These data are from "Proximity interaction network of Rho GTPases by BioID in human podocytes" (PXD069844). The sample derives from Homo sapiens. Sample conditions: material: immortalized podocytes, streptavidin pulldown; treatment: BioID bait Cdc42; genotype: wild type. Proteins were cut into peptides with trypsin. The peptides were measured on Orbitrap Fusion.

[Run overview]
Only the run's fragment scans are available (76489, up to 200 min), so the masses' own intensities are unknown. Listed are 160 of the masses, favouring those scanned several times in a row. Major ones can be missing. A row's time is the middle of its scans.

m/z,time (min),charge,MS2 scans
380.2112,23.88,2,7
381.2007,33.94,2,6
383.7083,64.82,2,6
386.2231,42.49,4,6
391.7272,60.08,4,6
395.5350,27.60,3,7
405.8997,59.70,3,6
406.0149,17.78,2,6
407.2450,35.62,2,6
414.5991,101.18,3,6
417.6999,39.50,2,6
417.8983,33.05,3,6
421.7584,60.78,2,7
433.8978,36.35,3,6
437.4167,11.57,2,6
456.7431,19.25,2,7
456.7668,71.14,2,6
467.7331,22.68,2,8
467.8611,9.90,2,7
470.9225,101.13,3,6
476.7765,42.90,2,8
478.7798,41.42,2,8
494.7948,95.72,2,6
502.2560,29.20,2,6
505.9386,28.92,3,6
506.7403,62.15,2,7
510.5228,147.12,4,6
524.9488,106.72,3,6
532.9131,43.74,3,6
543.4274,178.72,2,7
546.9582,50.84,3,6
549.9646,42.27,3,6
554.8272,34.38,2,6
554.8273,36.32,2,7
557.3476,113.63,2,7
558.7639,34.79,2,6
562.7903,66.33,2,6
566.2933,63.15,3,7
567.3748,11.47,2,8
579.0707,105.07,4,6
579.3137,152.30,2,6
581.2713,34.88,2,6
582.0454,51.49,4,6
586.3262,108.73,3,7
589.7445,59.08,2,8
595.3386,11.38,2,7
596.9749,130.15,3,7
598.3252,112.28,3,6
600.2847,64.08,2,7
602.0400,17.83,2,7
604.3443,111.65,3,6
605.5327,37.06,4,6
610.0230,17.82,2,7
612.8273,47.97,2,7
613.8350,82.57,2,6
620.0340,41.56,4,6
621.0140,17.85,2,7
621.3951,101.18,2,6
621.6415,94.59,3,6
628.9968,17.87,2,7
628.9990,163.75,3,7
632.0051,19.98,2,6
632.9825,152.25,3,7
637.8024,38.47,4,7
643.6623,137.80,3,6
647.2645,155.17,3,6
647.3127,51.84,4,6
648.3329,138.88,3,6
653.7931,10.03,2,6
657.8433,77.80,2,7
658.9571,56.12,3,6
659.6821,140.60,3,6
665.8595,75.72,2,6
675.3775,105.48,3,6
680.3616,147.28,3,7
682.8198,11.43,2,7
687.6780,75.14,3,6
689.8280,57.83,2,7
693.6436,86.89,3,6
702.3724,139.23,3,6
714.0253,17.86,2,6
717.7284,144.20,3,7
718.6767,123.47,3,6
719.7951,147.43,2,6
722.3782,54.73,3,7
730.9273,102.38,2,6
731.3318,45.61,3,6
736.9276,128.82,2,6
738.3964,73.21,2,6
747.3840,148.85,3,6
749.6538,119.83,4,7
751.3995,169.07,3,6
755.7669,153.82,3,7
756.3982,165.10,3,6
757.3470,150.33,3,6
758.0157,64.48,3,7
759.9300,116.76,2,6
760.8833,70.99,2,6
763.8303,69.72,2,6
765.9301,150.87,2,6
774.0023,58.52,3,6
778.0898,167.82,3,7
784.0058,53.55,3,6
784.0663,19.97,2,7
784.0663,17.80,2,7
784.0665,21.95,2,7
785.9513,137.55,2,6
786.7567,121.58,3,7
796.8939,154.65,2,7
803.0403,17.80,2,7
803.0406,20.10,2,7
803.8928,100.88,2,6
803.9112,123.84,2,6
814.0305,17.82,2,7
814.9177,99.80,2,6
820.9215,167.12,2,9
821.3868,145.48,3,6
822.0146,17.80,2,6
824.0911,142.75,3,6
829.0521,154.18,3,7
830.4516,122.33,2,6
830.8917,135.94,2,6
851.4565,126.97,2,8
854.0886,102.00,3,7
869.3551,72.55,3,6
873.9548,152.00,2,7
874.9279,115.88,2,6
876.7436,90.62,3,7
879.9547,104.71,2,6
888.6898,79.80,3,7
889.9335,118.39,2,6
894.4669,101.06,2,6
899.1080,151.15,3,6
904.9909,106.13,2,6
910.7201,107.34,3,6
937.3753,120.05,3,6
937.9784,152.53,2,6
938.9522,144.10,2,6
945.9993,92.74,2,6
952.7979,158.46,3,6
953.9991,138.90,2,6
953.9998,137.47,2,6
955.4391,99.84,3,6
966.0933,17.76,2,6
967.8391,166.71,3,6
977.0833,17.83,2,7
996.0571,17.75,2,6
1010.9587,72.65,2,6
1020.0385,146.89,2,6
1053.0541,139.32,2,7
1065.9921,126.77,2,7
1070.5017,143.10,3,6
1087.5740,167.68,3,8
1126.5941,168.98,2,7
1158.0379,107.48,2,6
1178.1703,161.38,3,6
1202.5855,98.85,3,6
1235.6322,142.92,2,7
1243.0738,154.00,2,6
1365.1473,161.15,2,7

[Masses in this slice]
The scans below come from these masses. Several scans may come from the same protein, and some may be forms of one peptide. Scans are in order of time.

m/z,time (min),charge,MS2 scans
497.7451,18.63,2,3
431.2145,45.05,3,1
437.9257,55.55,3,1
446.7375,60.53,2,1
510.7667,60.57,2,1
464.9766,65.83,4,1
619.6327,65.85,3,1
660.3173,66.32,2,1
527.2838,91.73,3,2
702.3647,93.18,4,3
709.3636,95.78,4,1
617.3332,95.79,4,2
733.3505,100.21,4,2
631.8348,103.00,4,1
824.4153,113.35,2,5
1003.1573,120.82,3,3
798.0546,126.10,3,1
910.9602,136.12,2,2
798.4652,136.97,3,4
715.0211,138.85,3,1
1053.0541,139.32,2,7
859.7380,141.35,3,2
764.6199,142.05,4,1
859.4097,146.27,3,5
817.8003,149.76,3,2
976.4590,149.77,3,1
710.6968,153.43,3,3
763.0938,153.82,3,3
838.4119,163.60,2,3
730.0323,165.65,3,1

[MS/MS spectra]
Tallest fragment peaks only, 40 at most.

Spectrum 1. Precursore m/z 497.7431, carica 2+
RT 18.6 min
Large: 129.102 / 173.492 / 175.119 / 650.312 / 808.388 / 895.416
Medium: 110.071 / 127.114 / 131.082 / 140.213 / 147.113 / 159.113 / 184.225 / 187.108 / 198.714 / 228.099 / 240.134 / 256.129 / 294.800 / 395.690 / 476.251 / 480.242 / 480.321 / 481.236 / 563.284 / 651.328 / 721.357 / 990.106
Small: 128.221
Fragment annotation: 175.119 [y(1) +R] | 476.251 [y(4) +TAE] | 563.284 [y(5) +S] | 650.312 [y(6) +S] | 721.357 [y(7) +A] | 808.388 [y(8) +S] | 895.416 [y(9) +S] | 187.108 [b(2) +VS] | 395.690 [y(8)-H2O 2+] | 256.129 [b(3)-H2O] | 159.113 [a(2)]
Suggested sequence: VSSASSTAER - firm
Protein: Afadin (AFDN, P55196)

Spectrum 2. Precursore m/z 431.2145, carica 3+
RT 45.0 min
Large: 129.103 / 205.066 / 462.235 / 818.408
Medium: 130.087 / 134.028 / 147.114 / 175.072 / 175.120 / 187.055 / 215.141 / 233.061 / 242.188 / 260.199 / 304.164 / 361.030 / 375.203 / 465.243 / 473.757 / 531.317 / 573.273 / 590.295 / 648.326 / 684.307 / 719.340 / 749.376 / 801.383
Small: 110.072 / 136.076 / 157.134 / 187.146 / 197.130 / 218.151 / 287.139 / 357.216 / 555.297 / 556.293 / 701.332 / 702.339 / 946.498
Fragment annotation: 175.120 [y(1) +R] | 304.164 [y(2) +E] | 375.203 [y(3) +A] | 462.235 [y(4) +S] | 590.295 [y(5) +Q] | 719.340 [y(6) +E] | 818.408 [y(7) +V] | 946.498 [y(8) +K] | 473.757 [y(8) 2+] | 233.061 [b(2) +C[Carboxymethyl]A] | 287.139 [y(2)-NH3] | 573.273 [y(5)-NH3] | 701.332 [y(6)-H2O] | 801.383 [y(7)-NH3] | 465.243 [y(8)-NH3 2+] | 555.297 [b(5)-H2O] | 556.293 [b(5)-NH3] | 134.028 [a(1)] | 205.066 [a(2)] | 242.188 [internal IK] | 357.216 [internal KVE]
Suggested sequence: C[Carboxymethyl]AIKVEQSAER - firm
Protein: AP-2 complex subunit beta (AP2B1, P63010) (or a close relative)

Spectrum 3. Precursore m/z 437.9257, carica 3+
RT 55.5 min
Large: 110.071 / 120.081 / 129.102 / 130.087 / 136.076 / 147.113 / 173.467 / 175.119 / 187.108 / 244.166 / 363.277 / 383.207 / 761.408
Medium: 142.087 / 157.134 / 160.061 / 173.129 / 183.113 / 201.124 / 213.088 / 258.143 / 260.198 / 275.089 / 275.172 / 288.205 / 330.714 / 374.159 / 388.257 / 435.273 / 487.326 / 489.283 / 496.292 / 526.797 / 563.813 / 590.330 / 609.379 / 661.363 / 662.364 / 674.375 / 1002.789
Fragment annotation: 147.113 [y(1) +K] | 260.198 [y(2) +I] | 383.207 [b(3) +RPE] | 496.292 [b(4) +I] | 609.379 [b(5) +L] | 526.797 [b(8) 2+ +K[Carboxymethyl]QE] | 129.102 [y(1)-H2O] | 130.087 [y(1)-NH3]
Suggested sequence: RPEILK[Carboxymethyl]QEIK - fair
Protein: AP-2 complex subunit beta (AP2B1, P63010), if the peptide is right

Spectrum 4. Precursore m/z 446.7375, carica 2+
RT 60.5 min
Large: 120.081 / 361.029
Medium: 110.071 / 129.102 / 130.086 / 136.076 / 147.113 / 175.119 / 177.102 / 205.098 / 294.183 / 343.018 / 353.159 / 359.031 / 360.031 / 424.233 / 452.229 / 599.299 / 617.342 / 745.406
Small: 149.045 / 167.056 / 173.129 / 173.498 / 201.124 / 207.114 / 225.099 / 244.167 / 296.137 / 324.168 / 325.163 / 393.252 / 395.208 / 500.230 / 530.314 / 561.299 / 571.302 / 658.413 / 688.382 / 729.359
Fragment annotation: 147.113 [y(1) +K] | 294.183 [y(2) +F] | 393.252 [y(3) +V] | 530.314 [y(4) +H] | 617.342 [y(5) +S] | 688.382 [y(6) +A] | 745.406 [y(7) +G] | 205.098 [b(2) +FG] | 500.230 [b(5) +ASH] | 599.299 [b(6) +V] | 129.102 [y(1)-H2O] | 130.086 [y(1)-NH3] | 177.102 [a(2)] | 571.302 [a(6)] | 225.099 [internal SH] | 296.137 [internal ASH] | 324.168 [internal SHV] | 353.159 [internal GASH] | 395.208 [internal ASHV] | 110.071 [H immonium] | 120.081 [F immonium]
Suggested sequence: FGASHVFK - firm
Protein: Afadin (AFDN, P55196)

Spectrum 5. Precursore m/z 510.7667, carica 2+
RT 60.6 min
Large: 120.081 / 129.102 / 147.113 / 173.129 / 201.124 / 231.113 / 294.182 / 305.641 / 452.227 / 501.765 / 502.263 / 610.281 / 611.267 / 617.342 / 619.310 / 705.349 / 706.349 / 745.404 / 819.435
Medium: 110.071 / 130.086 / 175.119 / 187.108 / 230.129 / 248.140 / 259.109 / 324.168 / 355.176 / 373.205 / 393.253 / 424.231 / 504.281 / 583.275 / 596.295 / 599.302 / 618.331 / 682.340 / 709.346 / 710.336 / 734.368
Against scan 4, the neutral mass is about 128.06 Da heavier. Shared peaks include that scan's y(1), y(2), y(3), y(5) and y(7).
Fragment annotation: 147.113 [y(1) +K] | 294.182 [y(2) +F] | 393.253 [y(3) +V] | 617.342 [y(5) +SH] | 745.404 [y(7) +GA] | 373.205 [y(7) 2+] | 129.102 [y(1)-H2O] | 130.086 [y(1)-NH3] | 259.109 [b(2)-NH3] | 610.281 [b(6)-H2O] | 611.267 [b(6)-NH3] | 305.641 [b(6)-H2O 2+] | 709.346 [b(7)-H2O] | 710.336 [b(7)-NH3] | 355.176 [b(7)-H2O 2+] | 248.140 [a(2)] | 501.765 [parent-H2O 2+] | 502.263 [parent-NH3 2+] | 324.168 [internal SHV] | 110.071 [H immonium] | 120.081 [F immonium]
Suggested sequence: QFGASHVFK - firm
Protein: Afadin (AFDN, P55196)

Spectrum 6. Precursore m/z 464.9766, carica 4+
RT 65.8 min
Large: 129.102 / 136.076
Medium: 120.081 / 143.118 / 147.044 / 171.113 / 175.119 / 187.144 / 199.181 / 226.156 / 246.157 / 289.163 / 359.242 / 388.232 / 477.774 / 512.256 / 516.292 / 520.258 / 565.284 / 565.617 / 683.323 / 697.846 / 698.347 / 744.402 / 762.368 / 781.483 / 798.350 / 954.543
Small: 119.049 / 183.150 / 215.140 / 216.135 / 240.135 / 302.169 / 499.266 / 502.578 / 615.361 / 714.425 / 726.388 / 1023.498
Fragment annotation: 175.119 [y(1) +R] | 246.157 [y(2) +A] | 359.242 [y(3) +I] | 520.258 [y(4) +C[Carboxymethyl]] | 683.323 [y(5) +Y] | 798.350 [y(6) +D] | 1023.498 [y(8) +PK] | 512.256 [y(8) 2+] | 697.846 [y(11) 2+ +KEN] | 762.368 [y(12) 2+ +E] | 565.284 [y(14) 3+ +GL] | 143.118 [internal GL-CO] | 171.113 [internal GL] | 226.156 [internal PK] | 136.076 [Y immonium] | 565.617 [y(14) 3+ isotope] | 698.347 [y(11) 2+ isotope]
Suggested sequence: YGLEKENPKDYC[Carboxymethyl]IAR - firm
Protein: Afadin (AFDN, P55196)

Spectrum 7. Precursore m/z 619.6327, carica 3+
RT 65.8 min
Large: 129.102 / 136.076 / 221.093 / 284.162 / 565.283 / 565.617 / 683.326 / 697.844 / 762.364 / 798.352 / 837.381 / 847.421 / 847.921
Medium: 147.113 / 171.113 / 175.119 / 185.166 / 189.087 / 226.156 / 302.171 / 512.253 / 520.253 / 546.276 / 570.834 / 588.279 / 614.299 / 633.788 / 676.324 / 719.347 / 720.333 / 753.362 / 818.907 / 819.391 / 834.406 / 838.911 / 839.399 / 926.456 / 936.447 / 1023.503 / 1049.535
The same neutral mass as scan 6, at another charge and at about the same time. Recurring here: scan 6's y(4), y(5), y(6), y(8), y(8) 2+, y(11) 2+, y(12) 2+ and y(14) 3+.
Fragment annotation: 175.119 [y(1) +R] | 520.253 [y(4) +C[Carboxymethyl]IA] | 683.326 [y(5) +Y] | 798.352 [y(6) +D] | 926.456 [y(7) +K] | 1023.503 [y(8) +P] | 512.253 [y(8) 2+] | 633.788 [y(10) 2+ +EN] | 697.844 [y(11) 2+ +K] | 762.364 [y(12) 2+ +E] | 818.907 [y(13) 2+ +L] | 546.276 [y(13) 3+] | 847.421 [y(14) 2+ +G] | 565.283 [y(14) 3+] | 221.093 [b(2) +YG] | 834.406 [b(7)] | 753.362 [y(12)-H2O 2+] | 838.911 [y(14)-NH3 2+] | 171.113 [internal GL] | 226.156 [internal PK] | 136.076 [Y immonium] | 565.617 [y(14) 3+ isotope] | 847.921 [y(14) 2+ isotope]
Suggested sequence: YGLEKENPKDYC[Carboxymethyl]IAR - firm
Protein: Afadin (AFDN, P55196)

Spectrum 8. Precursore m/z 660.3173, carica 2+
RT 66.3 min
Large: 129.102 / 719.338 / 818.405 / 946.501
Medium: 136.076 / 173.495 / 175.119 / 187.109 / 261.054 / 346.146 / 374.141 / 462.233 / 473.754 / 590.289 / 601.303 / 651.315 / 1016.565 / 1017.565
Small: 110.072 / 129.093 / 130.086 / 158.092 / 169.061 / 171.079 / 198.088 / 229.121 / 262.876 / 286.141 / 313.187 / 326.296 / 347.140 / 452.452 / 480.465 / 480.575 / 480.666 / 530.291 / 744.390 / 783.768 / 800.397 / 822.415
Compared with scan 2, the neutral mass is about 28.00 Da heavier. Shared peaks include that scan's y(1), y(4), y(5), y(6), y(7), y(8) and y(8) 2+. Moved by the same mass: scan 2's b(2) to 261.054.
Fragment annotation: 175.119 [y(1) +R] | 462.233 [y(4) +SAE] | 590.289 [y(5) +Q] | 719.338 [y(6) +E] | 818.405 [y(7) +V] | 946.501 [y(8) +K] | 473.754 [y(8) 2+] | 530.291 [y(9) 2+ +I] | 261.054 [b(2) +[Formyl]-C[Carboxymethyl]A] | 374.141 [b(3) +I] | 601.303 [b(5) +KV] | 158.092 [y(1)-NH3] | 800.397 [y(7)-H2O] | 346.146 [a(3)] | 651.315 [parent-H2O 2+] | 229.121 [internal VE]
Suggested sequence: [Formyl]-C[Carboxymethyl]AIKVEQSAER - good
Protein: AP-2 complex subunit beta (AP2B1, P63010) (or a close relative)

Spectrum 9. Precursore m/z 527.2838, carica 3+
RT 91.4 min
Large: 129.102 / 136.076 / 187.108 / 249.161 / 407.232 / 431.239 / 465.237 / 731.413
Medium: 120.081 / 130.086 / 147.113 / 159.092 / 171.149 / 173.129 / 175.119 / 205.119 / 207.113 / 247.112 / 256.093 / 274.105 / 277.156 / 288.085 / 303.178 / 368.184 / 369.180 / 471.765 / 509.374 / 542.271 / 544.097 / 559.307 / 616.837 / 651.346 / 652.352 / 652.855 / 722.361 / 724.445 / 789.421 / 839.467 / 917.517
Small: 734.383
Fragment annotation: 147.113 [y(1) +K] | 407.232 [y(3) +PY] | 731.413 [y(6) +PNI] | 917.517 [y(7) +K[Carboxymethyl]] | 616.837 [y(10) 2+ +DSL] | 652.352 [y(11) 2+ +A] | 277.156 [b(2) +IY] | 129.102 [y(1)-H2O] | 130.086 [y(1)-NH3] | 465.237 [b(8)-NH3 2+] | 249.161 [a(2)] | 256.093 [internal ADS-H2O] | 274.105 [internal ADS] | 136.076 [Y immonium] | 652.855 [y(11) 2+ isotope]
Suggested sequence: IYADSLK[Carboxymethyl]PNIPYK - fair
Protein: Afadin (AFDN, P55196), if the peptide is right

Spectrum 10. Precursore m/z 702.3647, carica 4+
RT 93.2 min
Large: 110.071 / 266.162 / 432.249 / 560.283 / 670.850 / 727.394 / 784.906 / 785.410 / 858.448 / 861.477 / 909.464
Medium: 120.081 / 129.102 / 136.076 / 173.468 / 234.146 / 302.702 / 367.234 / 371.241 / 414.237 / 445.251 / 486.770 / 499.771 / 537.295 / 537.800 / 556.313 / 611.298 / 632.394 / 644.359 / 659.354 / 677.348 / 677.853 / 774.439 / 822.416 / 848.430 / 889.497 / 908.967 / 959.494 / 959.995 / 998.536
Fragment annotation: 234.146 [y(2) +SK] | 432.249 [y(4) +PT] | 774.439 [y(8)] | 861.477 [y(9) +S] | 998.536 [y(10) +H] | 499.771 [y(10) 2+] | 556.313 [y(11) 2+ +I] | 670.850 [y(14) 2+ +GGD] | 727.394 [y(15) 2+ +L] | 784.906 [y(16) 2+ +D] | 858.448 [y(17) 2+ +F] | 908.967 [y(18) 2+ +T] | 959.494 [y(19) 2+ +T] | 266.162 [b(2) +HK] | 632.394 [b(6)] | 889.497 [b(8) +QE] | 445.251 [b(8) 2+] | 677.348 [b(12) 2+] | 848.430 [b(16) 2+] | 129.102 [y(1)-H2O] | 414.237 [y(4)-H2O] | 486.770 [b(9)-H2O 2+] | 537.295 [b(10)-H2O 2+] | 110.071 [H immonium] | 120.081 [F immonium] | 537.800 [b(10)-H2O 2+ isotope] | 677.853 [b(12) 2+ isotope] | 785.410 [y(16) 2+ isotope] | 909.464 [y(18) 2+ isotope] | 959.995 [y(19) 2+ isotope]
Suggested sequence: HKPGIVQETTFDLGGDIHSGTALPTSK - firm
Protein: Afadin (AFDN, P55196)

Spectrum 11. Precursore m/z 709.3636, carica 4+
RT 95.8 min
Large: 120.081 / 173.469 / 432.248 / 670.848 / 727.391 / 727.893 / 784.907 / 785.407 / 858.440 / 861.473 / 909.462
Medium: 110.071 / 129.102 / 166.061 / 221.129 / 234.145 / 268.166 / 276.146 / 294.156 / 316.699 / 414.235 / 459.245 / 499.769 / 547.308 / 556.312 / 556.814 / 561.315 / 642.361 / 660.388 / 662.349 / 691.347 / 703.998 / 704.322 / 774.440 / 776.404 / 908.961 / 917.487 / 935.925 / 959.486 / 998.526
Against scan 10, the neutral mass is about 28.00 Da heavier. Recurring here: scan 10's y(10) 2+, y(11) 2+, y(14) 2+, y(15) 2+, y(16) 2+, y(17) 2+, y(18) 2+ and y(19) 2+. Moved by the same mass, divided by the ion's charge: scan 10's b(2) to 294.156, b(6) to 660.388, b(8) to 917.487, b(8) 2+ to 459.245, b(12) 2+ to 691.347.
Fragment annotation: 234.145 [y(2) +SK] | 432.248 [y(4) +PT] | 774.440 [y(8)] | 861.473 [y(9) +S] | 998.526 [y(10) +H] | 499.769 [y(10) 2+] | 556.312 [y(11) 2+ +I] | 670.848 [y(14) 2+ +GGD] | 727.391 [y(15) 2+ +L] | 784.907 [y(16) 2+ +D] | 858.440 [y(17) 2+ +F] | 908.961 [y(18) 2+ +T] | 959.486 [y(19) 2+ +T] | 166.061 [b(1) +[Formyl]-H] | 294.156 [b(2) +K] | 561.315 [b(5) +PGI] | 660.388 [b(6) +V] | 917.487 [b(8) +QE] | 459.245 [b(8) 2+] | 691.347 [b(12) 2+] | 776.404 [b(14) 2+ +LG] | 129.102 [y(1)-H2O] | 414.235 [y(4)-H2O] | 547.308 [y(11)-H2O 2+] | 276.146 [b(2)-H2O] | 268.166 [internal PGI] | 110.071 [H immonium] | 120.081 [F immonium] | 556.814 [y(11) 2+ isotope] | 727.893 [y(15) 2+ isotope] | 785.407 [y(16) 2+ isotope]
Suggested sequence: [Formyl]-HKPGIVQETTFDLGGDIHSGTALPTSK - good
Protein: Afadin (AFDN, P55196)

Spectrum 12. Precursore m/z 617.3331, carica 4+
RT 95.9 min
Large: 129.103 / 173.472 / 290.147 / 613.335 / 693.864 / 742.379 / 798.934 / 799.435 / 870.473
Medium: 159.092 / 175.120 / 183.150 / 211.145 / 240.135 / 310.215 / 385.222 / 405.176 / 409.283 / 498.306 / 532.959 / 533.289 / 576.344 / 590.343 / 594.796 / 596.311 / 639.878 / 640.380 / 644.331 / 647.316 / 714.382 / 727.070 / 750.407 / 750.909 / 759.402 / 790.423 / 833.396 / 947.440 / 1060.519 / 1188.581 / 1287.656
Fragment annotation: 175.120 [y(1) +R] | 290.147 [y(2) +D] | 405.176 [y(3) +D] | 647.316 [y(5) +NK] | 833.396 [y(6) +W] | 947.440 [y(7) +N] | 1060.519 [y(8) +L] | 1188.581 [y(9) +Q] | 594.796 [y(9) 2+] | 1287.656 [y(10) +V] | 644.331 [y(10) 2+] | 693.864 [y(11) 2+ +V] | 750.407 [y(12) 2+ +L] | 798.934 [y(13) 2+ +P] | 532.959 [y(13) 3+] | 385.222 [b(3) +RLD] | 498.306 [b(4) +I] | 613.335 [b(5) +D] | 742.379 [b(6) +E] | 870.473 [b(7) +K] | 590.343 [b(10) 2+ +PLV] | 639.878 [b(11) 2+ +V] | 790.423 [y(13)-NH3 2+] | 596.311 [b(5)-NH3] | 714.382 [a(6)] | 183.150 [internal PL-CO] | 211.145 [internal PL] | 310.215 [internal PLV] | 409.283 [internal PLVV] | 159.092 [W immonium] | 533.289 [y(13) 3+ isotope] | 640.380 [b(11) 2+ isotope] | 750.909 [y(12) 2+ isotope] | 799.435 [y(13) 2+ isotope]
Suggested sequence: RLDIDEKPLVVQLNWNKDDR - firm
Protein: Afadin (AFDN, P55196)

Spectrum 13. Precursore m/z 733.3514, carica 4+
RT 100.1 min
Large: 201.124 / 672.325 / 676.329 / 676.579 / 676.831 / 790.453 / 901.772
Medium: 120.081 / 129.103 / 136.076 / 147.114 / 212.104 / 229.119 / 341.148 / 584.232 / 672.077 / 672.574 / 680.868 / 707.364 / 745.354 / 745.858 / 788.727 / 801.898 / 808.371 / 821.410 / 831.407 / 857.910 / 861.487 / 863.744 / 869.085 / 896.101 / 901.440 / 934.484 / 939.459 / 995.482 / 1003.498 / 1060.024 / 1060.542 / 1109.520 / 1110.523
Fragment annotation: 147.114 [y(1) +K] | 707.364 [y(7)] | 821.410 [y(8) +N] | 934.484 [y(9) +L] | 745.354 [y(13) 2+] | 801.898 [y(14) 2+ +I] | 939.459 [y(16) 2+ +FQ] | 1003.498 [y(17) 2+ +Q] | 1060.024 [y(18) 2+ +L] | 869.085 [y(22) 3+] | 901.440 [y(23) 3+ +P] | 676.329 [y(23) 4+] | 229.119 [b(2) +DI] | 129.103 [y(1)-H2O] | 201.124 [a(2)] | 341.148 [internal PNE] | 584.232 [internal PNENE] | 120.081 [F immonium] | 676.579 [y(23) 4+ isotope] | 676.831 [y(23) 4+ 2nd isotope] | 901.772 [y(23) 3+ isotope]
Suggested sequence: DIPNENELQFQIKEC[Carboxymethyl]HLNADTVSSK - good
Protein: AP-2 complex subunit beta (AP2B1, P63010)

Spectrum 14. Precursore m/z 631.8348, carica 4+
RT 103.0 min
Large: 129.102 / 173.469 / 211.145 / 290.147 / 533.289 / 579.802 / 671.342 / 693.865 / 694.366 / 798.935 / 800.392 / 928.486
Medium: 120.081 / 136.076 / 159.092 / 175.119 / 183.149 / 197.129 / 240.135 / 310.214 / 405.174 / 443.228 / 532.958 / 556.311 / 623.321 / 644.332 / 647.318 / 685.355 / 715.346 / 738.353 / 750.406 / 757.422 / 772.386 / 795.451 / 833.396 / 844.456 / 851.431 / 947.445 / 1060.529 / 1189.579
Fragment annotation: none
Suggested sequence: no reliable match

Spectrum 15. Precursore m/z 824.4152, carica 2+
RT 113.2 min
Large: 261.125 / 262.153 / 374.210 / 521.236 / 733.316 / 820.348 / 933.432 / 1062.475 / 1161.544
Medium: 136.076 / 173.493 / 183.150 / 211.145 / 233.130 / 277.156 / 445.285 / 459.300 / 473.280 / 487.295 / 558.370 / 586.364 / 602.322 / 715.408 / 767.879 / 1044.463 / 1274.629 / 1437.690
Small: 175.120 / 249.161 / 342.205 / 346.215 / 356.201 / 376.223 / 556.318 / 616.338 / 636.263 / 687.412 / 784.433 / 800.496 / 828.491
Fragment annotation: 175.120 [y(1) +R] | 262.153 [y(2) +S] | 521.236 [y(5) +GSD] | 636.263 [y(6) +D] | 733.316 [y(7) +P] | 820.348 [y(8) +S] | 933.432 [y(9) +L] | 1062.475 [y(10) +E] | 1161.544 [y(11) +V] | 1274.629 [y(12) +L] | 1437.690 [y(13) +Y] | 767.879 [y(14) 2+ +P] | 211.145 [b(2) +LP] | 374.210 [b(3) +Y] | 487.295 [b(4) +L] | 586.364 [b(5) +V] | 715.408 [b(6) +E] | 828.491 [b(7) +L] | 1044.463 [y(10)-H2O] | 356.201 [b(3)-H2O] | 183.150 [a(2)] | 346.215 [a(3)] | 459.300 [a(4)] | 558.370 [a(5)] | 687.412 [a(6)] | 800.496 [a(7)] | 233.130 [internal PY-CO] | 249.161 [internal YL-CO] | 261.125 [internal PY] | 277.156 [internal YL] | 342.205 [internal LVE] | 376.223 [internal YLV] | 473.280 [internal PYLV] | 602.322 [internal PYLVE] | 136.076 [Y immonium]
Suggested sequence: LPYLVELSPDGSDSR - firm
Protein: a variant or close relative of Afadin (AFDN, P55196)

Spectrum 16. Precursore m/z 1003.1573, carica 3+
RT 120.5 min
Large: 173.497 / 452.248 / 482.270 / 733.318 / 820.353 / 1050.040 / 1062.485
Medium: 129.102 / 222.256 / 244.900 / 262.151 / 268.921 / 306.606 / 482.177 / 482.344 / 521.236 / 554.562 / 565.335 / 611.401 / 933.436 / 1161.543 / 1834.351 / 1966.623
Against scan 15, the neutral mass is about 1359.63 Da heavier. Recurring here: scan 15's y(2), y(5), y(7), y(8), y(9), y(10) and y(11).
Fragment annotation: 262.151 [y(2) +SR] | 521.236 [y(5) +GSD] | 733.318 [y(7) +PD] | 820.353 [y(8) +S] | 933.436 [y(9) +L] | 1062.485 [y(10) +E] | 1161.543 [y(11) +V] | 1050.040 [y(19) 2+]
Suggested sequence: ADGSGYGSTLPPEKLPYLVELSPDGSDSR - good
Protein: a variant or close relative of Afadin (AFDN, P55196)

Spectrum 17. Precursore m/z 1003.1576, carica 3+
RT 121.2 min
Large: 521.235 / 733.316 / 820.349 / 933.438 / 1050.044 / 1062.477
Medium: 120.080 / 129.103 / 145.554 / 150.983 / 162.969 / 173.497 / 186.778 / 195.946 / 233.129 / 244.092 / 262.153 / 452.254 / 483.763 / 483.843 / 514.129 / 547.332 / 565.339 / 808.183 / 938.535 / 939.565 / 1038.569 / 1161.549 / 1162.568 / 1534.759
The same precursor as scan 16. The peaks in common include that scan's y(2), y(5), y(7), y(8), y(9), y(10), y(11) and y(19) 2+.
Fragment annotation: 262.153 [y(2) +SR] | 521.235 [y(5) +GSD] | 733.316 [y(7) +PD] | 820.349 [y(8) +S] | 933.438 [y(9) +L] | 1062.477 [y(10) +E] | 1161.549 [y(11) +V] | 1534.759 [y(14) +PYL] | 1050.044 [y(19) 2+] | 244.092 [b(3) +ADG] | 452.254 [internal PPEK] | 565.339 [internal PPEKL]
Suggested sequence: ADGSGYGSTLPPEKLPYLVELSPDGSDSR - good
Protein: a variant or close relative of Afadin (AFDN, P55196)

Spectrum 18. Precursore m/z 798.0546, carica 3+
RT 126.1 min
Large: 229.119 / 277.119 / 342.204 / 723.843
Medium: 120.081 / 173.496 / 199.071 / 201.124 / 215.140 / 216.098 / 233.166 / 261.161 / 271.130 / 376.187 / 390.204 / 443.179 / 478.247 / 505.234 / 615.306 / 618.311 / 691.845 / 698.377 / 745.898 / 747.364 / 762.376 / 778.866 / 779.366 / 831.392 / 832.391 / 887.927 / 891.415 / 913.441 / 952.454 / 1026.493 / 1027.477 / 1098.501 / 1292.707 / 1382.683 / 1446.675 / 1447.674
Fragment annotation: 478.247 [y(4)] | 615.306 [y(5) +H] | 762.376 [y(6) +F] | 891.415 [y(7) +E] | 1446.675 [y(12)] | 723.843 [y(12) 2+] | 831.392 [y(14) 2+ +SQ] | 887.927 [y(15) 2+ +I] | 952.454 [y(16) 2+ +E] | 229.119 [b(2) +LD] | 342.204 [b(3) +L] | 618.311 [b(5) +FE] | 698.377 [y(6)-CH4SO] | 1382.683 [y(12)-CH4SO] | 691.845 [y(12)-CH4SO 2+] | 778.866 [y(13)-H2O 2+] | 779.366 [y(13)-NH3 2+] | 201.124 [a(2)] | 216.098 [internal SQ] | 233.166 [internal LF-CO] | 261.161 [internal LF] | 277.119 [internal FE] | 376.187 [internal DLF] | 390.204 [internal LFE] | 443.179 [internal PTED] | 505.234 [internal DLFE] | 120.081 [F immonium] | 1447.674 [y(12) isotope]
Suggested sequence: LDLFEISQPTEDLEFHGVM[Oxidation]R - firm
Protein: Afadin (AFDN, P55196)

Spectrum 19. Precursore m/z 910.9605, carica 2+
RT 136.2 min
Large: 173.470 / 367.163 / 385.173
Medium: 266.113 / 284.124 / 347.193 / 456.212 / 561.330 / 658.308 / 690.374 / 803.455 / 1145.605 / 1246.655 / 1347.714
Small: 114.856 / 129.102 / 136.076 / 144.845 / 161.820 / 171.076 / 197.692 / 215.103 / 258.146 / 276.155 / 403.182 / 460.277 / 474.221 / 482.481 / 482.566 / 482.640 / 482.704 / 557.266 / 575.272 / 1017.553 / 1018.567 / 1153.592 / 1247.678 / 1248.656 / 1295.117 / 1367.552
Fragment annotation: 276.155 [y(2) +EK] | 347.193 [y(3) +A] | 460.277 [y(4) +L] | 561.330 [y(5) +T] | 690.374 [y(6) +E] | 803.455 [y(7) +I] | 1017.553 [y(9) +DV] | 1145.605 [y(10) +Q] | 1246.655 [y(11) +T] | 1347.714 [y(12) +T] | 215.103 [b(2) +[Formyl]-VS] | 403.182 [b(4) +ST] | 474.221 [b(5) +A] | 575.272 [b(6) +T] | 129.102 [y(1)-H2O] | 258.146 [y(2)-H2O] | 284.124 [b(3)-H2O] | 385.173 [b(4)-H2O] | 456.212 [b(5)-H2O] | 557.266 [b(6)-H2O] | 658.308 [b(7)-H2O]
Suggested sequence: [Formyl]-VSSTATTQDVIETLAEK - fair or VS[Formyl]STATTQDVIETLAEK - speculative
The fragments leave the site open.
Protein: Afadin (AFDN, P55196)

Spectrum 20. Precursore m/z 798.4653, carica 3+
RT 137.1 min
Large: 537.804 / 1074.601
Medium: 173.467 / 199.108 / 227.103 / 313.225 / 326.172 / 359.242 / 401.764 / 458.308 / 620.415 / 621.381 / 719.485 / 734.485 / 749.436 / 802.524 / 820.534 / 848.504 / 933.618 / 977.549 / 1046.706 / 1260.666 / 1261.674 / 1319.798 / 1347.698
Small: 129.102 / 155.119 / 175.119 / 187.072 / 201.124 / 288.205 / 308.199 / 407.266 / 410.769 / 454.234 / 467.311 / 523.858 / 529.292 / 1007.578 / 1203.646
Fragment annotation: 175.119 [y(1) +R] | 288.205 [y(2) +L] | 359.242 [y(3) +A] | 458.308 [y(4) +V] | 621.381 [y(5) +Y] | 749.436 [y(6) +Q] | 848.504 [y(7) +V] | 977.549 [y(8) +E] | 1074.601 [y(9) +P] | 537.804 [y(9) 2+] | 1203.646 [y(10) +E] | 1260.666 [y(11) +G] | 1347.698 [y(12) +S] | 313.225 [b(3) +KLA] | 620.415 [b(6) +PPL] | 719.485 [b(7) +V] | 820.534 [b(8) +T] | 410.769 [b(8) 2+] | 933.618 [b(9) +L] | 467.311 [b(9) 2+] | 1046.706 [b(10) +L] | 523.858 [b(10) 2+] | 1319.798 [b(13) +SGE] | 529.292 [y(9)-NH3 2+] | 802.524 [b(8)-H2O] | 401.764 [b(8)-H2O 2+] | 187.072 [internal GE] | 199.108 [internal EP-CO] | 201.124 [internal VT] | 227.103 [internal EP] | 308.199 [internal PPL] | 326.172 [internal PEV] | 407.266 [internal PPLV] | 454.234 [internal PEVQ] | 1261.674 [y(11) isotope]
Suggested sequence: KLAPPLVTLLSGEPEVQYVALR - firm
Protein: AP-2 complex subunit beta (AP2B1, P63010)

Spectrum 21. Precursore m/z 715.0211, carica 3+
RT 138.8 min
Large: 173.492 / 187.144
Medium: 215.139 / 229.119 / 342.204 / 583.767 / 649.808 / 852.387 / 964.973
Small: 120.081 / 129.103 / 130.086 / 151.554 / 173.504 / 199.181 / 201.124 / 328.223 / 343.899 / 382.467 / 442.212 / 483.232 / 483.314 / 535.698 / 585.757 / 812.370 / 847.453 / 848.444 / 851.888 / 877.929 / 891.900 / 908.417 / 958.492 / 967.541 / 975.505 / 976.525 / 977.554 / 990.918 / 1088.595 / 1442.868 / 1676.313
Fragment annotation: 851.888 [y(16) 2+] | 908.417 [y(17) 2+ +L] | 964.973 [y(18) 2+ +L] | 215.139 [b(2) +TI] | 328.223 [b(3) +L] | 129.103 [y(1)-H2O] | 130.086 [y(1)-NH3] | 187.144 [a(2)] | 120.081 [F immonium] | 852.387 [y(16) 2+ isotope]
Suggested sequence: TILLSTTDPADFAVAEALEK with a calcium ion in place of two protons (+37.947 Da); the site is not settled - tentative
Protein: Afadin (AFDN, P55196), if the peptide is right

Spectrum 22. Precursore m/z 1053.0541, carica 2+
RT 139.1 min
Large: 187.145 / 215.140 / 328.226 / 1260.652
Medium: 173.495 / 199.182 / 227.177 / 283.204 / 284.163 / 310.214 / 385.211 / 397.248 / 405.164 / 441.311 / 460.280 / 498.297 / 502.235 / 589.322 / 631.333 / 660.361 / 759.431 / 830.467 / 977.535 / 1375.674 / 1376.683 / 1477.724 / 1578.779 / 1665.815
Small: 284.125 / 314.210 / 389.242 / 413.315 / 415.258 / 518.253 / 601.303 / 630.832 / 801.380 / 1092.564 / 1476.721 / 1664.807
Fragment annotation: 389.242 [y(3) +LEK] | 460.280 [y(4) +A] | 589.322 [y(5) +E] | 660.361 [y(6) +A] | 759.431 [y(7) +V] | 830.467 [y(8) +A] | 977.535 [y(9) +F] | 1092.564 [y(10) +D] | 1260.652 [y(12) +PA] | 630.832 [y(12) 2+] | 1375.674 [y(13) +D] | 1476.721 [y(14) +T] | 1664.807 [y(16) +ST] | 215.140 [b(2) +TI] | 328.226 [b(3) +L] | 441.311 [b(4) +L] | 310.214 [b(3)-H2O] | 187.145 [a(2)] | 413.315 [a(4)] | 199.182 [internal IL-CO] | 227.177 [internal IL] | 284.125 [internal DPA] | 314.210 [internal LLS] | 385.211 [internal AEAL] | 405.164 [internal STTD] | 415.258 [internal LLST] | 502.235 [internal PADFA] | 601.303 [internal PADFAV] | 1376.683 [y(13) isotope] | 1477.724 [y(14) isotope] | 1665.815 [y(16) isotope]
Suggested sequence: TILLSTTDPADFAVAEALEK - firm
Protein: Afadin (AFDN, P55196)

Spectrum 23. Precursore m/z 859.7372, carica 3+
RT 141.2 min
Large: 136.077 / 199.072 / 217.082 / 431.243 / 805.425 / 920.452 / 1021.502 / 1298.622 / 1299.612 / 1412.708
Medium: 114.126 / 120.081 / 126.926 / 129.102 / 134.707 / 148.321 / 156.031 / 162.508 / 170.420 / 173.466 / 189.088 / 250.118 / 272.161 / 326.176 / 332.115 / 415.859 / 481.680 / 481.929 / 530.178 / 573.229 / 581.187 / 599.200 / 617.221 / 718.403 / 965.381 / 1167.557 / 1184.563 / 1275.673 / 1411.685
Fragment annotation: 431.243 [y(3) +HFK] | 805.425 [y(7)] | 920.452 [y(8) +N[Deamidated]] | 1021.502 [y(9) +T] | 1184.563 [y(10) +Y] | 1411.685 [y(12) +IN] | 217.082 [b(2) +ES] | 129.102 [y(1)-H2O] | 199.072 [b(2)-H2O] | 530.178 [b(5)-H2O] | 189.088 [a(2)] | 272.161 [internal LSA] | 120.081 [F immonium] | 136.077 [Y immonium]
Suggested sequence: ESSEDSFLSAIINYTN[Deamidated]SSTVHFK - good
Protein: Afadin (AFDN, P55196)

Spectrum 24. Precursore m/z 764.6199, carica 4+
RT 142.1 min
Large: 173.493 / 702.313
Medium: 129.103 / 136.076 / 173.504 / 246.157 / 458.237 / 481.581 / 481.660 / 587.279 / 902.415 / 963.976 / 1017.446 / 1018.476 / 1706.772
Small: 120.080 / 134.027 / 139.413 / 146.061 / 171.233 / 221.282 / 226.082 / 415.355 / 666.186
Fragment annotation: 246.157 [y(2) +AR] | 458.237 [y(4) +PD] | 587.279 [y(5) +E] | 702.313 [y(6) +D] | 902.415 [y(8) +SL] | 1017.446 [y(9) +D] | 136.076 [Y immonium]
Suggested sequence: KYPNKYESIIATLC[Carboxymethyl]ENLDSLDEPDAR - tentative
Protein: AP-2 complex subunit beta (AP2B1, P63010), if the peptide is right

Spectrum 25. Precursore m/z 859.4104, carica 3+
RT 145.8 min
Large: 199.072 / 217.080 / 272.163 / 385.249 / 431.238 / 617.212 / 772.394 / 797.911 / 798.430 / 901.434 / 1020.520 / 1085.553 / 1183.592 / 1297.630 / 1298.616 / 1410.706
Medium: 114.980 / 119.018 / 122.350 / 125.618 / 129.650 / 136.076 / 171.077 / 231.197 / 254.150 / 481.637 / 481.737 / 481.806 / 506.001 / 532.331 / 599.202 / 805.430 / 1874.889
Against scan 23, this peptide measures about 0.98 Da lighter. The peaks in common include scan 23's b(2), y(3) and y(7). Shifted by that mass: scan 23's y(9) to 1020.520, y(10) to 1183.592, y(12) to 1410.706.
Fragment annotation: 431.238 [y(3) +HFK] | 805.430 [y(7)] | 1020.520 [y(9) +TN] | 1183.592 [y(10) +Y] | 1297.630 [y(11) +N] | 1410.706 [y(12) +I] | 797.911 [y(14) 2+ +AI] | 217.080 [b(2) +ES] | 199.072 [b(2)-H2O] | 617.212 [b(6)-H2O] | 254.150 [internal LSA-H2O] | 272.163 [internal LSA] | 385.249 [internal LSAI] | 136.076 [Y immonium]
Suggested sequence: ESSEDSFLSAIINYTNSSTVHFK - good
Protein: Afadin (AFDN, P55196)

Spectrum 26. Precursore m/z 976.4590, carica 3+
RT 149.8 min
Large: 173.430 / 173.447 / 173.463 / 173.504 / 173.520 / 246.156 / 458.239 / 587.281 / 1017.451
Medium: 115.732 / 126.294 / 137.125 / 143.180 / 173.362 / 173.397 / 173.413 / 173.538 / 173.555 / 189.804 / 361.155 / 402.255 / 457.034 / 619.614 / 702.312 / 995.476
Fragment annotation: 246.156 [y(2) +AR] | 458.239 [y(4) +PD] | 587.281 [y(5) +E] | 702.312 [y(6) +D] | 1017.451 [y(9) +DSL] | 995.476 [b(8)]
Suggested sequence: YPNKYESIIATLC[Carboxymethyl]ENLDSLDEPDAR - good
Protein: AP-2 complex subunit beta (AP2B1, P63010)

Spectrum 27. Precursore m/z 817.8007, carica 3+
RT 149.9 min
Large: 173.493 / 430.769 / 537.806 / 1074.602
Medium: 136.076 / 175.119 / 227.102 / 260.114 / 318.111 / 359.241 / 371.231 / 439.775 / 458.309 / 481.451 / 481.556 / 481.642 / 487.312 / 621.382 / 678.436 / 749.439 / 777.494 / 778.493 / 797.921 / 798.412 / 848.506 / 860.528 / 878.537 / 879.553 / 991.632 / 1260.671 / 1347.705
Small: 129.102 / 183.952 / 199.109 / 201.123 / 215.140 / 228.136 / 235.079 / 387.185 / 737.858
Relative to scan 20, this peptide measures about 58.01 Da heavier. The peaks in common include that scan's y(4), y(5), y(6), y(7), y(9), y(9) 2+, y(11) and y(12). Shifted by that mass, divided by the ion's charge: scan 20's b(3) to 371.231, b(7) to 777.494, b(8) to 878.537, b(8) 2+ to 439.775, b(9) to 991.632.
Fragment annotation: 175.119 [y(1) +R] | 359.241 [y(3) +AL] | 458.309 [y(4) +V] | 621.382 [y(5) +Y] | 749.439 [y(6) +Q] | 848.506 [y(7) +V] | 1074.602 [y(9) +PE] | 537.806 [y(9) 2+] | 1260.671 [y(11) +GE] | 1347.705 [y(12) +S] | 371.231 [b(3) +K[Carboxymethyl]LA] | 777.494 [b(7)] | 878.537 [b(8) +T] | 439.775 [b(8) 2+] | 991.632 [b(9) +L] | 860.528 [b(8)-H2O] | 430.769 [b(8)-H2O 2+] | 487.312 [b(9)-H2O 2+] | 199.109 [internal EP-CO] | 201.123 [internal VT] | 215.140 [internal TL] | 227.102 [internal EP] | 228.136 [internal VQ] | 136.076 [Y immonium]
Suggested sequence: K[Carboxymethyl]LAPPLVTLLSGEPEVQYVALR - tentative
Protein: AP-2 complex subunit beta (AP2B1, P63010), if the peptide is right

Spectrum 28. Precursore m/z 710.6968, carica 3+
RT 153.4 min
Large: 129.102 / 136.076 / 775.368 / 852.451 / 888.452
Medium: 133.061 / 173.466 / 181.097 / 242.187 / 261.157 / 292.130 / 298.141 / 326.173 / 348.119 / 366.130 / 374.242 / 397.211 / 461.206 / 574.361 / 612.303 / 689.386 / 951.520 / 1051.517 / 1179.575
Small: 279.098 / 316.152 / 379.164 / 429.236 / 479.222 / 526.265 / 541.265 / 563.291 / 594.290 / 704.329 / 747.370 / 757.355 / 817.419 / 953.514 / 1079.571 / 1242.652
Fragment annotation: 133.061 [y(1) +N] | 261.157 [y(2) +K] | 374.242 [y(3) +L] | 574.361 [y(5) +SI] | 689.386 [y(6) +D] | 852.451 [y(7) +Y] | 951.520 [y(8) +V] | 1079.571 [y(9) +Q] | 1242.652 [y(10) +Y] | 298.141 [b(3) +APE] | 397.211 [b(4) +V] | 612.303 [b(6) +SQ] | 775.368 [b(7) +Y] | 888.452 [b(8) +I] | 1051.517 [b(9) +Y] | 1179.575 [b(10) +Q] | 594.290 [b(6)-H2O] | 757.355 [b(7)-H2O] | 747.370 [a(7)] | 242.187 [internal LK] | 279.098 [internal YD] | 292.130 [internal QY] | 316.152 [internal EVS] | 326.173 [internal PEV] | 348.119 [internal YDS-H2O] | 366.130 [internal YDS] | 379.164 [internal SQY] | 429.236 [internal DSIL] | 541.265 [internal PEVSQ] | 704.329 [internal PEVSQY] | 136.076 [Y immonium]
Suggested sequence: APEVSQYIYQVYDSILKN - firm
Protein: AP-2 complex subunit beta (AP2B1, P63010)

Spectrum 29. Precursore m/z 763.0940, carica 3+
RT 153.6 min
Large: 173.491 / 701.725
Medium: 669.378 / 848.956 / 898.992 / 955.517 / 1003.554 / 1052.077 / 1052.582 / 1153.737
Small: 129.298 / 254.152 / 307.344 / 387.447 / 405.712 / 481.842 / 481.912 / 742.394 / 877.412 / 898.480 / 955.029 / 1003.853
Fragment annotation: 848.956 [y(15) 2+] | 898.480 [y(16) 2+ +V] | 955.029 [y(17) 2+ +L] | 1003.554 [y(18) 2+ +P] | 1052.077 [y(19) 2+ +P] | 701.725 [y(19) 3+] | 1052.582 [y(19) 2+ isotope]
Suggested sequence: LAPPLVTLLSGEPEVQYVALR with a sodium ion in place of a proton (+21.982 Da); the site is not settled - tentative
Protein: AP-2 complex subunit beta (AP2B1, P63010), if the peptide is right

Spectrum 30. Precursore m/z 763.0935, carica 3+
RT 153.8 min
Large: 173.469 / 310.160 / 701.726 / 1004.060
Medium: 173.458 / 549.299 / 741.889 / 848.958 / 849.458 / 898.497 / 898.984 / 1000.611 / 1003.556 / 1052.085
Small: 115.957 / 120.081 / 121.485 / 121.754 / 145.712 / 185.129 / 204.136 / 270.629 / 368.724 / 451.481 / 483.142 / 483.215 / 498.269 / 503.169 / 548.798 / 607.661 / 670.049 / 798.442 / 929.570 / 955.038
Fragment annotation: 548.798 [y(9) 2+] | 741.889 [y(13) 2+] | 798.442 [y(14) 2+ +L] | 848.958 [y(15) 2+ +T] | 898.497 [y(16) 2+ +V] | 955.038 [y(17) 2+ +L] | 1003.556 [y(18) 2+ +P] | 1052.085 [y(19) 2+ +P] | 701.726 [y(19) 3+] | 185.129 [b(2) +LA] | 849.458 [y(15) 2+ isotope] | 1004.060 [y(18) 2+ isotope]
Suggested sequence: LAPPLVTLLSGEPEVQYVALR, carrying a sodium ion in place of a proton (+21.982 Da) at an undetermined site - tentative
Protein: AP-2 complex subunit beta (AP2B1, P63010), if the peptide is right

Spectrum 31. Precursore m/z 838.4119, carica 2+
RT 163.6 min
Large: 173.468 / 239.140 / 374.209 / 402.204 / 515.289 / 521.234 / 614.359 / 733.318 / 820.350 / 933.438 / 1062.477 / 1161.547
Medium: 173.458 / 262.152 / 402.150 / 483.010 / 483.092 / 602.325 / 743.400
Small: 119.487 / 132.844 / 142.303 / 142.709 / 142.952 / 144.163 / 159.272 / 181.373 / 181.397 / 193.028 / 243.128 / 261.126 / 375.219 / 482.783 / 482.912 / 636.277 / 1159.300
Compared with scan 15, this peptide measures about 27.99 Da heavier. The peaks in common include that scan's y(2), y(5), y(7), y(8), y(9), y(10) and y(11). Moved by the same mass: scan 15's b(2) to 239.140, b(3) to 402.204, b(4) to 515.289, b(5) to 614.359, b(6) to 743.400.
Fragment annotation: 262.152 [y(2) +SR] | 521.234 [y(5) +GSD] | 733.318 [y(7) +PD] | 820.350 [y(8) +S] | 933.438 [y(9) +L] | 1062.477 [y(10) +E] | 1161.547 [y(11) +V] | 239.140 [b(2) +[Formyl]-LP] | 402.204 [b(3) +Y] | 515.289 [b(4) +L] | 614.359 [b(5) +V] | 743.400 [b(6) +E] | 374.209 [a(3)] | 261.126 [internal PY] | 602.325 [internal PYLVE]
Suggested sequence: [Formyl]-LPYLVELSPDGSDSR - good
Protein: a variant or close relative of Afadin (AFDN, P55196)

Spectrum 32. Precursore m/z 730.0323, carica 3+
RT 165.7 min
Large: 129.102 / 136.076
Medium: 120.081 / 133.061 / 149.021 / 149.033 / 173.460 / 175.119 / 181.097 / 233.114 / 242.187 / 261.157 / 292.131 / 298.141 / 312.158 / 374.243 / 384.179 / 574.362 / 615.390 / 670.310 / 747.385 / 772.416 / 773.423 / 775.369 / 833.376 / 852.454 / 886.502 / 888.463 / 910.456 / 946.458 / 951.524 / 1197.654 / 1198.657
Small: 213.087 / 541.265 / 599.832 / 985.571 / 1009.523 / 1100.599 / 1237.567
Fragment annotation: none
Suggested sequence: no reliable match

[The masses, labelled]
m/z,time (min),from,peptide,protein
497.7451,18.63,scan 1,VSSASSTAER,AFDN
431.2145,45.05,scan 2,C[Carboxymethyl]AIKVEQSAER,AP2B1 (or a close relative)
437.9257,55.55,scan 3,RPEILK[Carboxymethyl]QEIK (uncertain),"AP2B1, if the peptide is right"
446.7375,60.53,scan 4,FGASHVFK,AFDN
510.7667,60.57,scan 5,QFGASHVFK,AFDN
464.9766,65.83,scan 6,YGLEKENPKDYC[Carboxymethyl]IAR,AFDN
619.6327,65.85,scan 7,YGLEKENPKDYC[Carboxymethyl]IAR,AFDN
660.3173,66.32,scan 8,[Formyl]-C[Carboxymethyl]AIKVEQSAER,AP2B1 (or a close relative)
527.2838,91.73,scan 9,IYADSLK[Carboxymethyl]PNIPYK (uncertain),"AFDN, if the peptide is right"
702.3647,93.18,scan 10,HKPGIVQETTFDLGGDIHSGTALPTSK,AFDN
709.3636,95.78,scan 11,[Formyl]-HKPGIVQETTFDLGGDIHSGTALPTSK,AFDN
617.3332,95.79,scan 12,RLDIDEKPLVVQLNWNKDDR,AFDN
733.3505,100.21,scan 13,DIPNENELQFQIKEC[Carboxymethyl]HLNADTVSSK,AP2B1
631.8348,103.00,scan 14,not assigned,-
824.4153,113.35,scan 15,LPYLVELSPDGSDSR,a variant or close relative of AFDN
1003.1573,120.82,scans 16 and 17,ADGSGYGSTLPPEKLPYLVELSPDGSDSR,a variant or close relative of AFDN
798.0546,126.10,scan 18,LDLFEISQPTEDLEFHGVM[Oxidation]R,AFDN
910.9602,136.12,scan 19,[Formyl]-VSSTATTQDVIETLAEK (site uncertain),AFDN
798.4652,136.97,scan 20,KLAPPLVTLLSGEPEVQYVALR,AP2B1
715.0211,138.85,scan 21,TILLSTTDPADFAVAEALEK with a calcium ion in place of two protons (+37.947 Da) (unlocalised) (only a guess),"AFDN, if the peptide is right"
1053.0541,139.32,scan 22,TILLSTTDPADFAVAEALEK,AFDN
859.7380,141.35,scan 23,ESSEDSFLSAIINYTN[Deamidated]SSTVHFK,AFDN
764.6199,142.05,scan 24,KYPNKYESIIATLC[Carboxymethyl]ENLDSLDEPDAR (uncertain),"AP2B1, if the peptide is right"
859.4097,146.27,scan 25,ESSEDSFLSAIINYTNSSTVHFK,AFDN
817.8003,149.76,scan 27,K[Carboxymethyl]LAPPLVTLLSGEPEVQYVALR (uncertain),"AP2B1, if the peptide is right"
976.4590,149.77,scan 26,YPNKYESIIATLC[Carboxymethyl]ENLDSLDEPDAR,AP2B1
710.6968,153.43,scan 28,APEVSQYIYQVYDSILKN,AP2B1
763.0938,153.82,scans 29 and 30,"LAPPLVTLLSGEPEVQYVALR and a sodium ion in place of a proton (+21.982 Da), position not fixed by the fragments (only a guess)","AP2B1, if the peptide is right"
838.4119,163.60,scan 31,[Formyl]-LPYLVELSPDGSDSR,a variant or close relative of AFDN
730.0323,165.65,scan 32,not assigned,-

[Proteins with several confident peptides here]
- Scans 1, 4, 5, 6, 7, 10, 11, 12, 15, 16, 17, 18, 19, 22, 23, 25 and 31: 12 peptides of Afadin (AFDN, P55196) or of its close relatives. Scans 9 and 21 may belong here too.
- Scans 2, 8, 13, 20, 26 and 28: 5 peptides of AP-2 complex subunit beta (AP2B1, P63010). These scans cover residues 283-304, 380-390, 421-445, 843-867 and 920-937 of its 937 residues. 1 of the peptides could also come from a close relative. Scans 3, 24, 27, 29 and 30 may belong here too.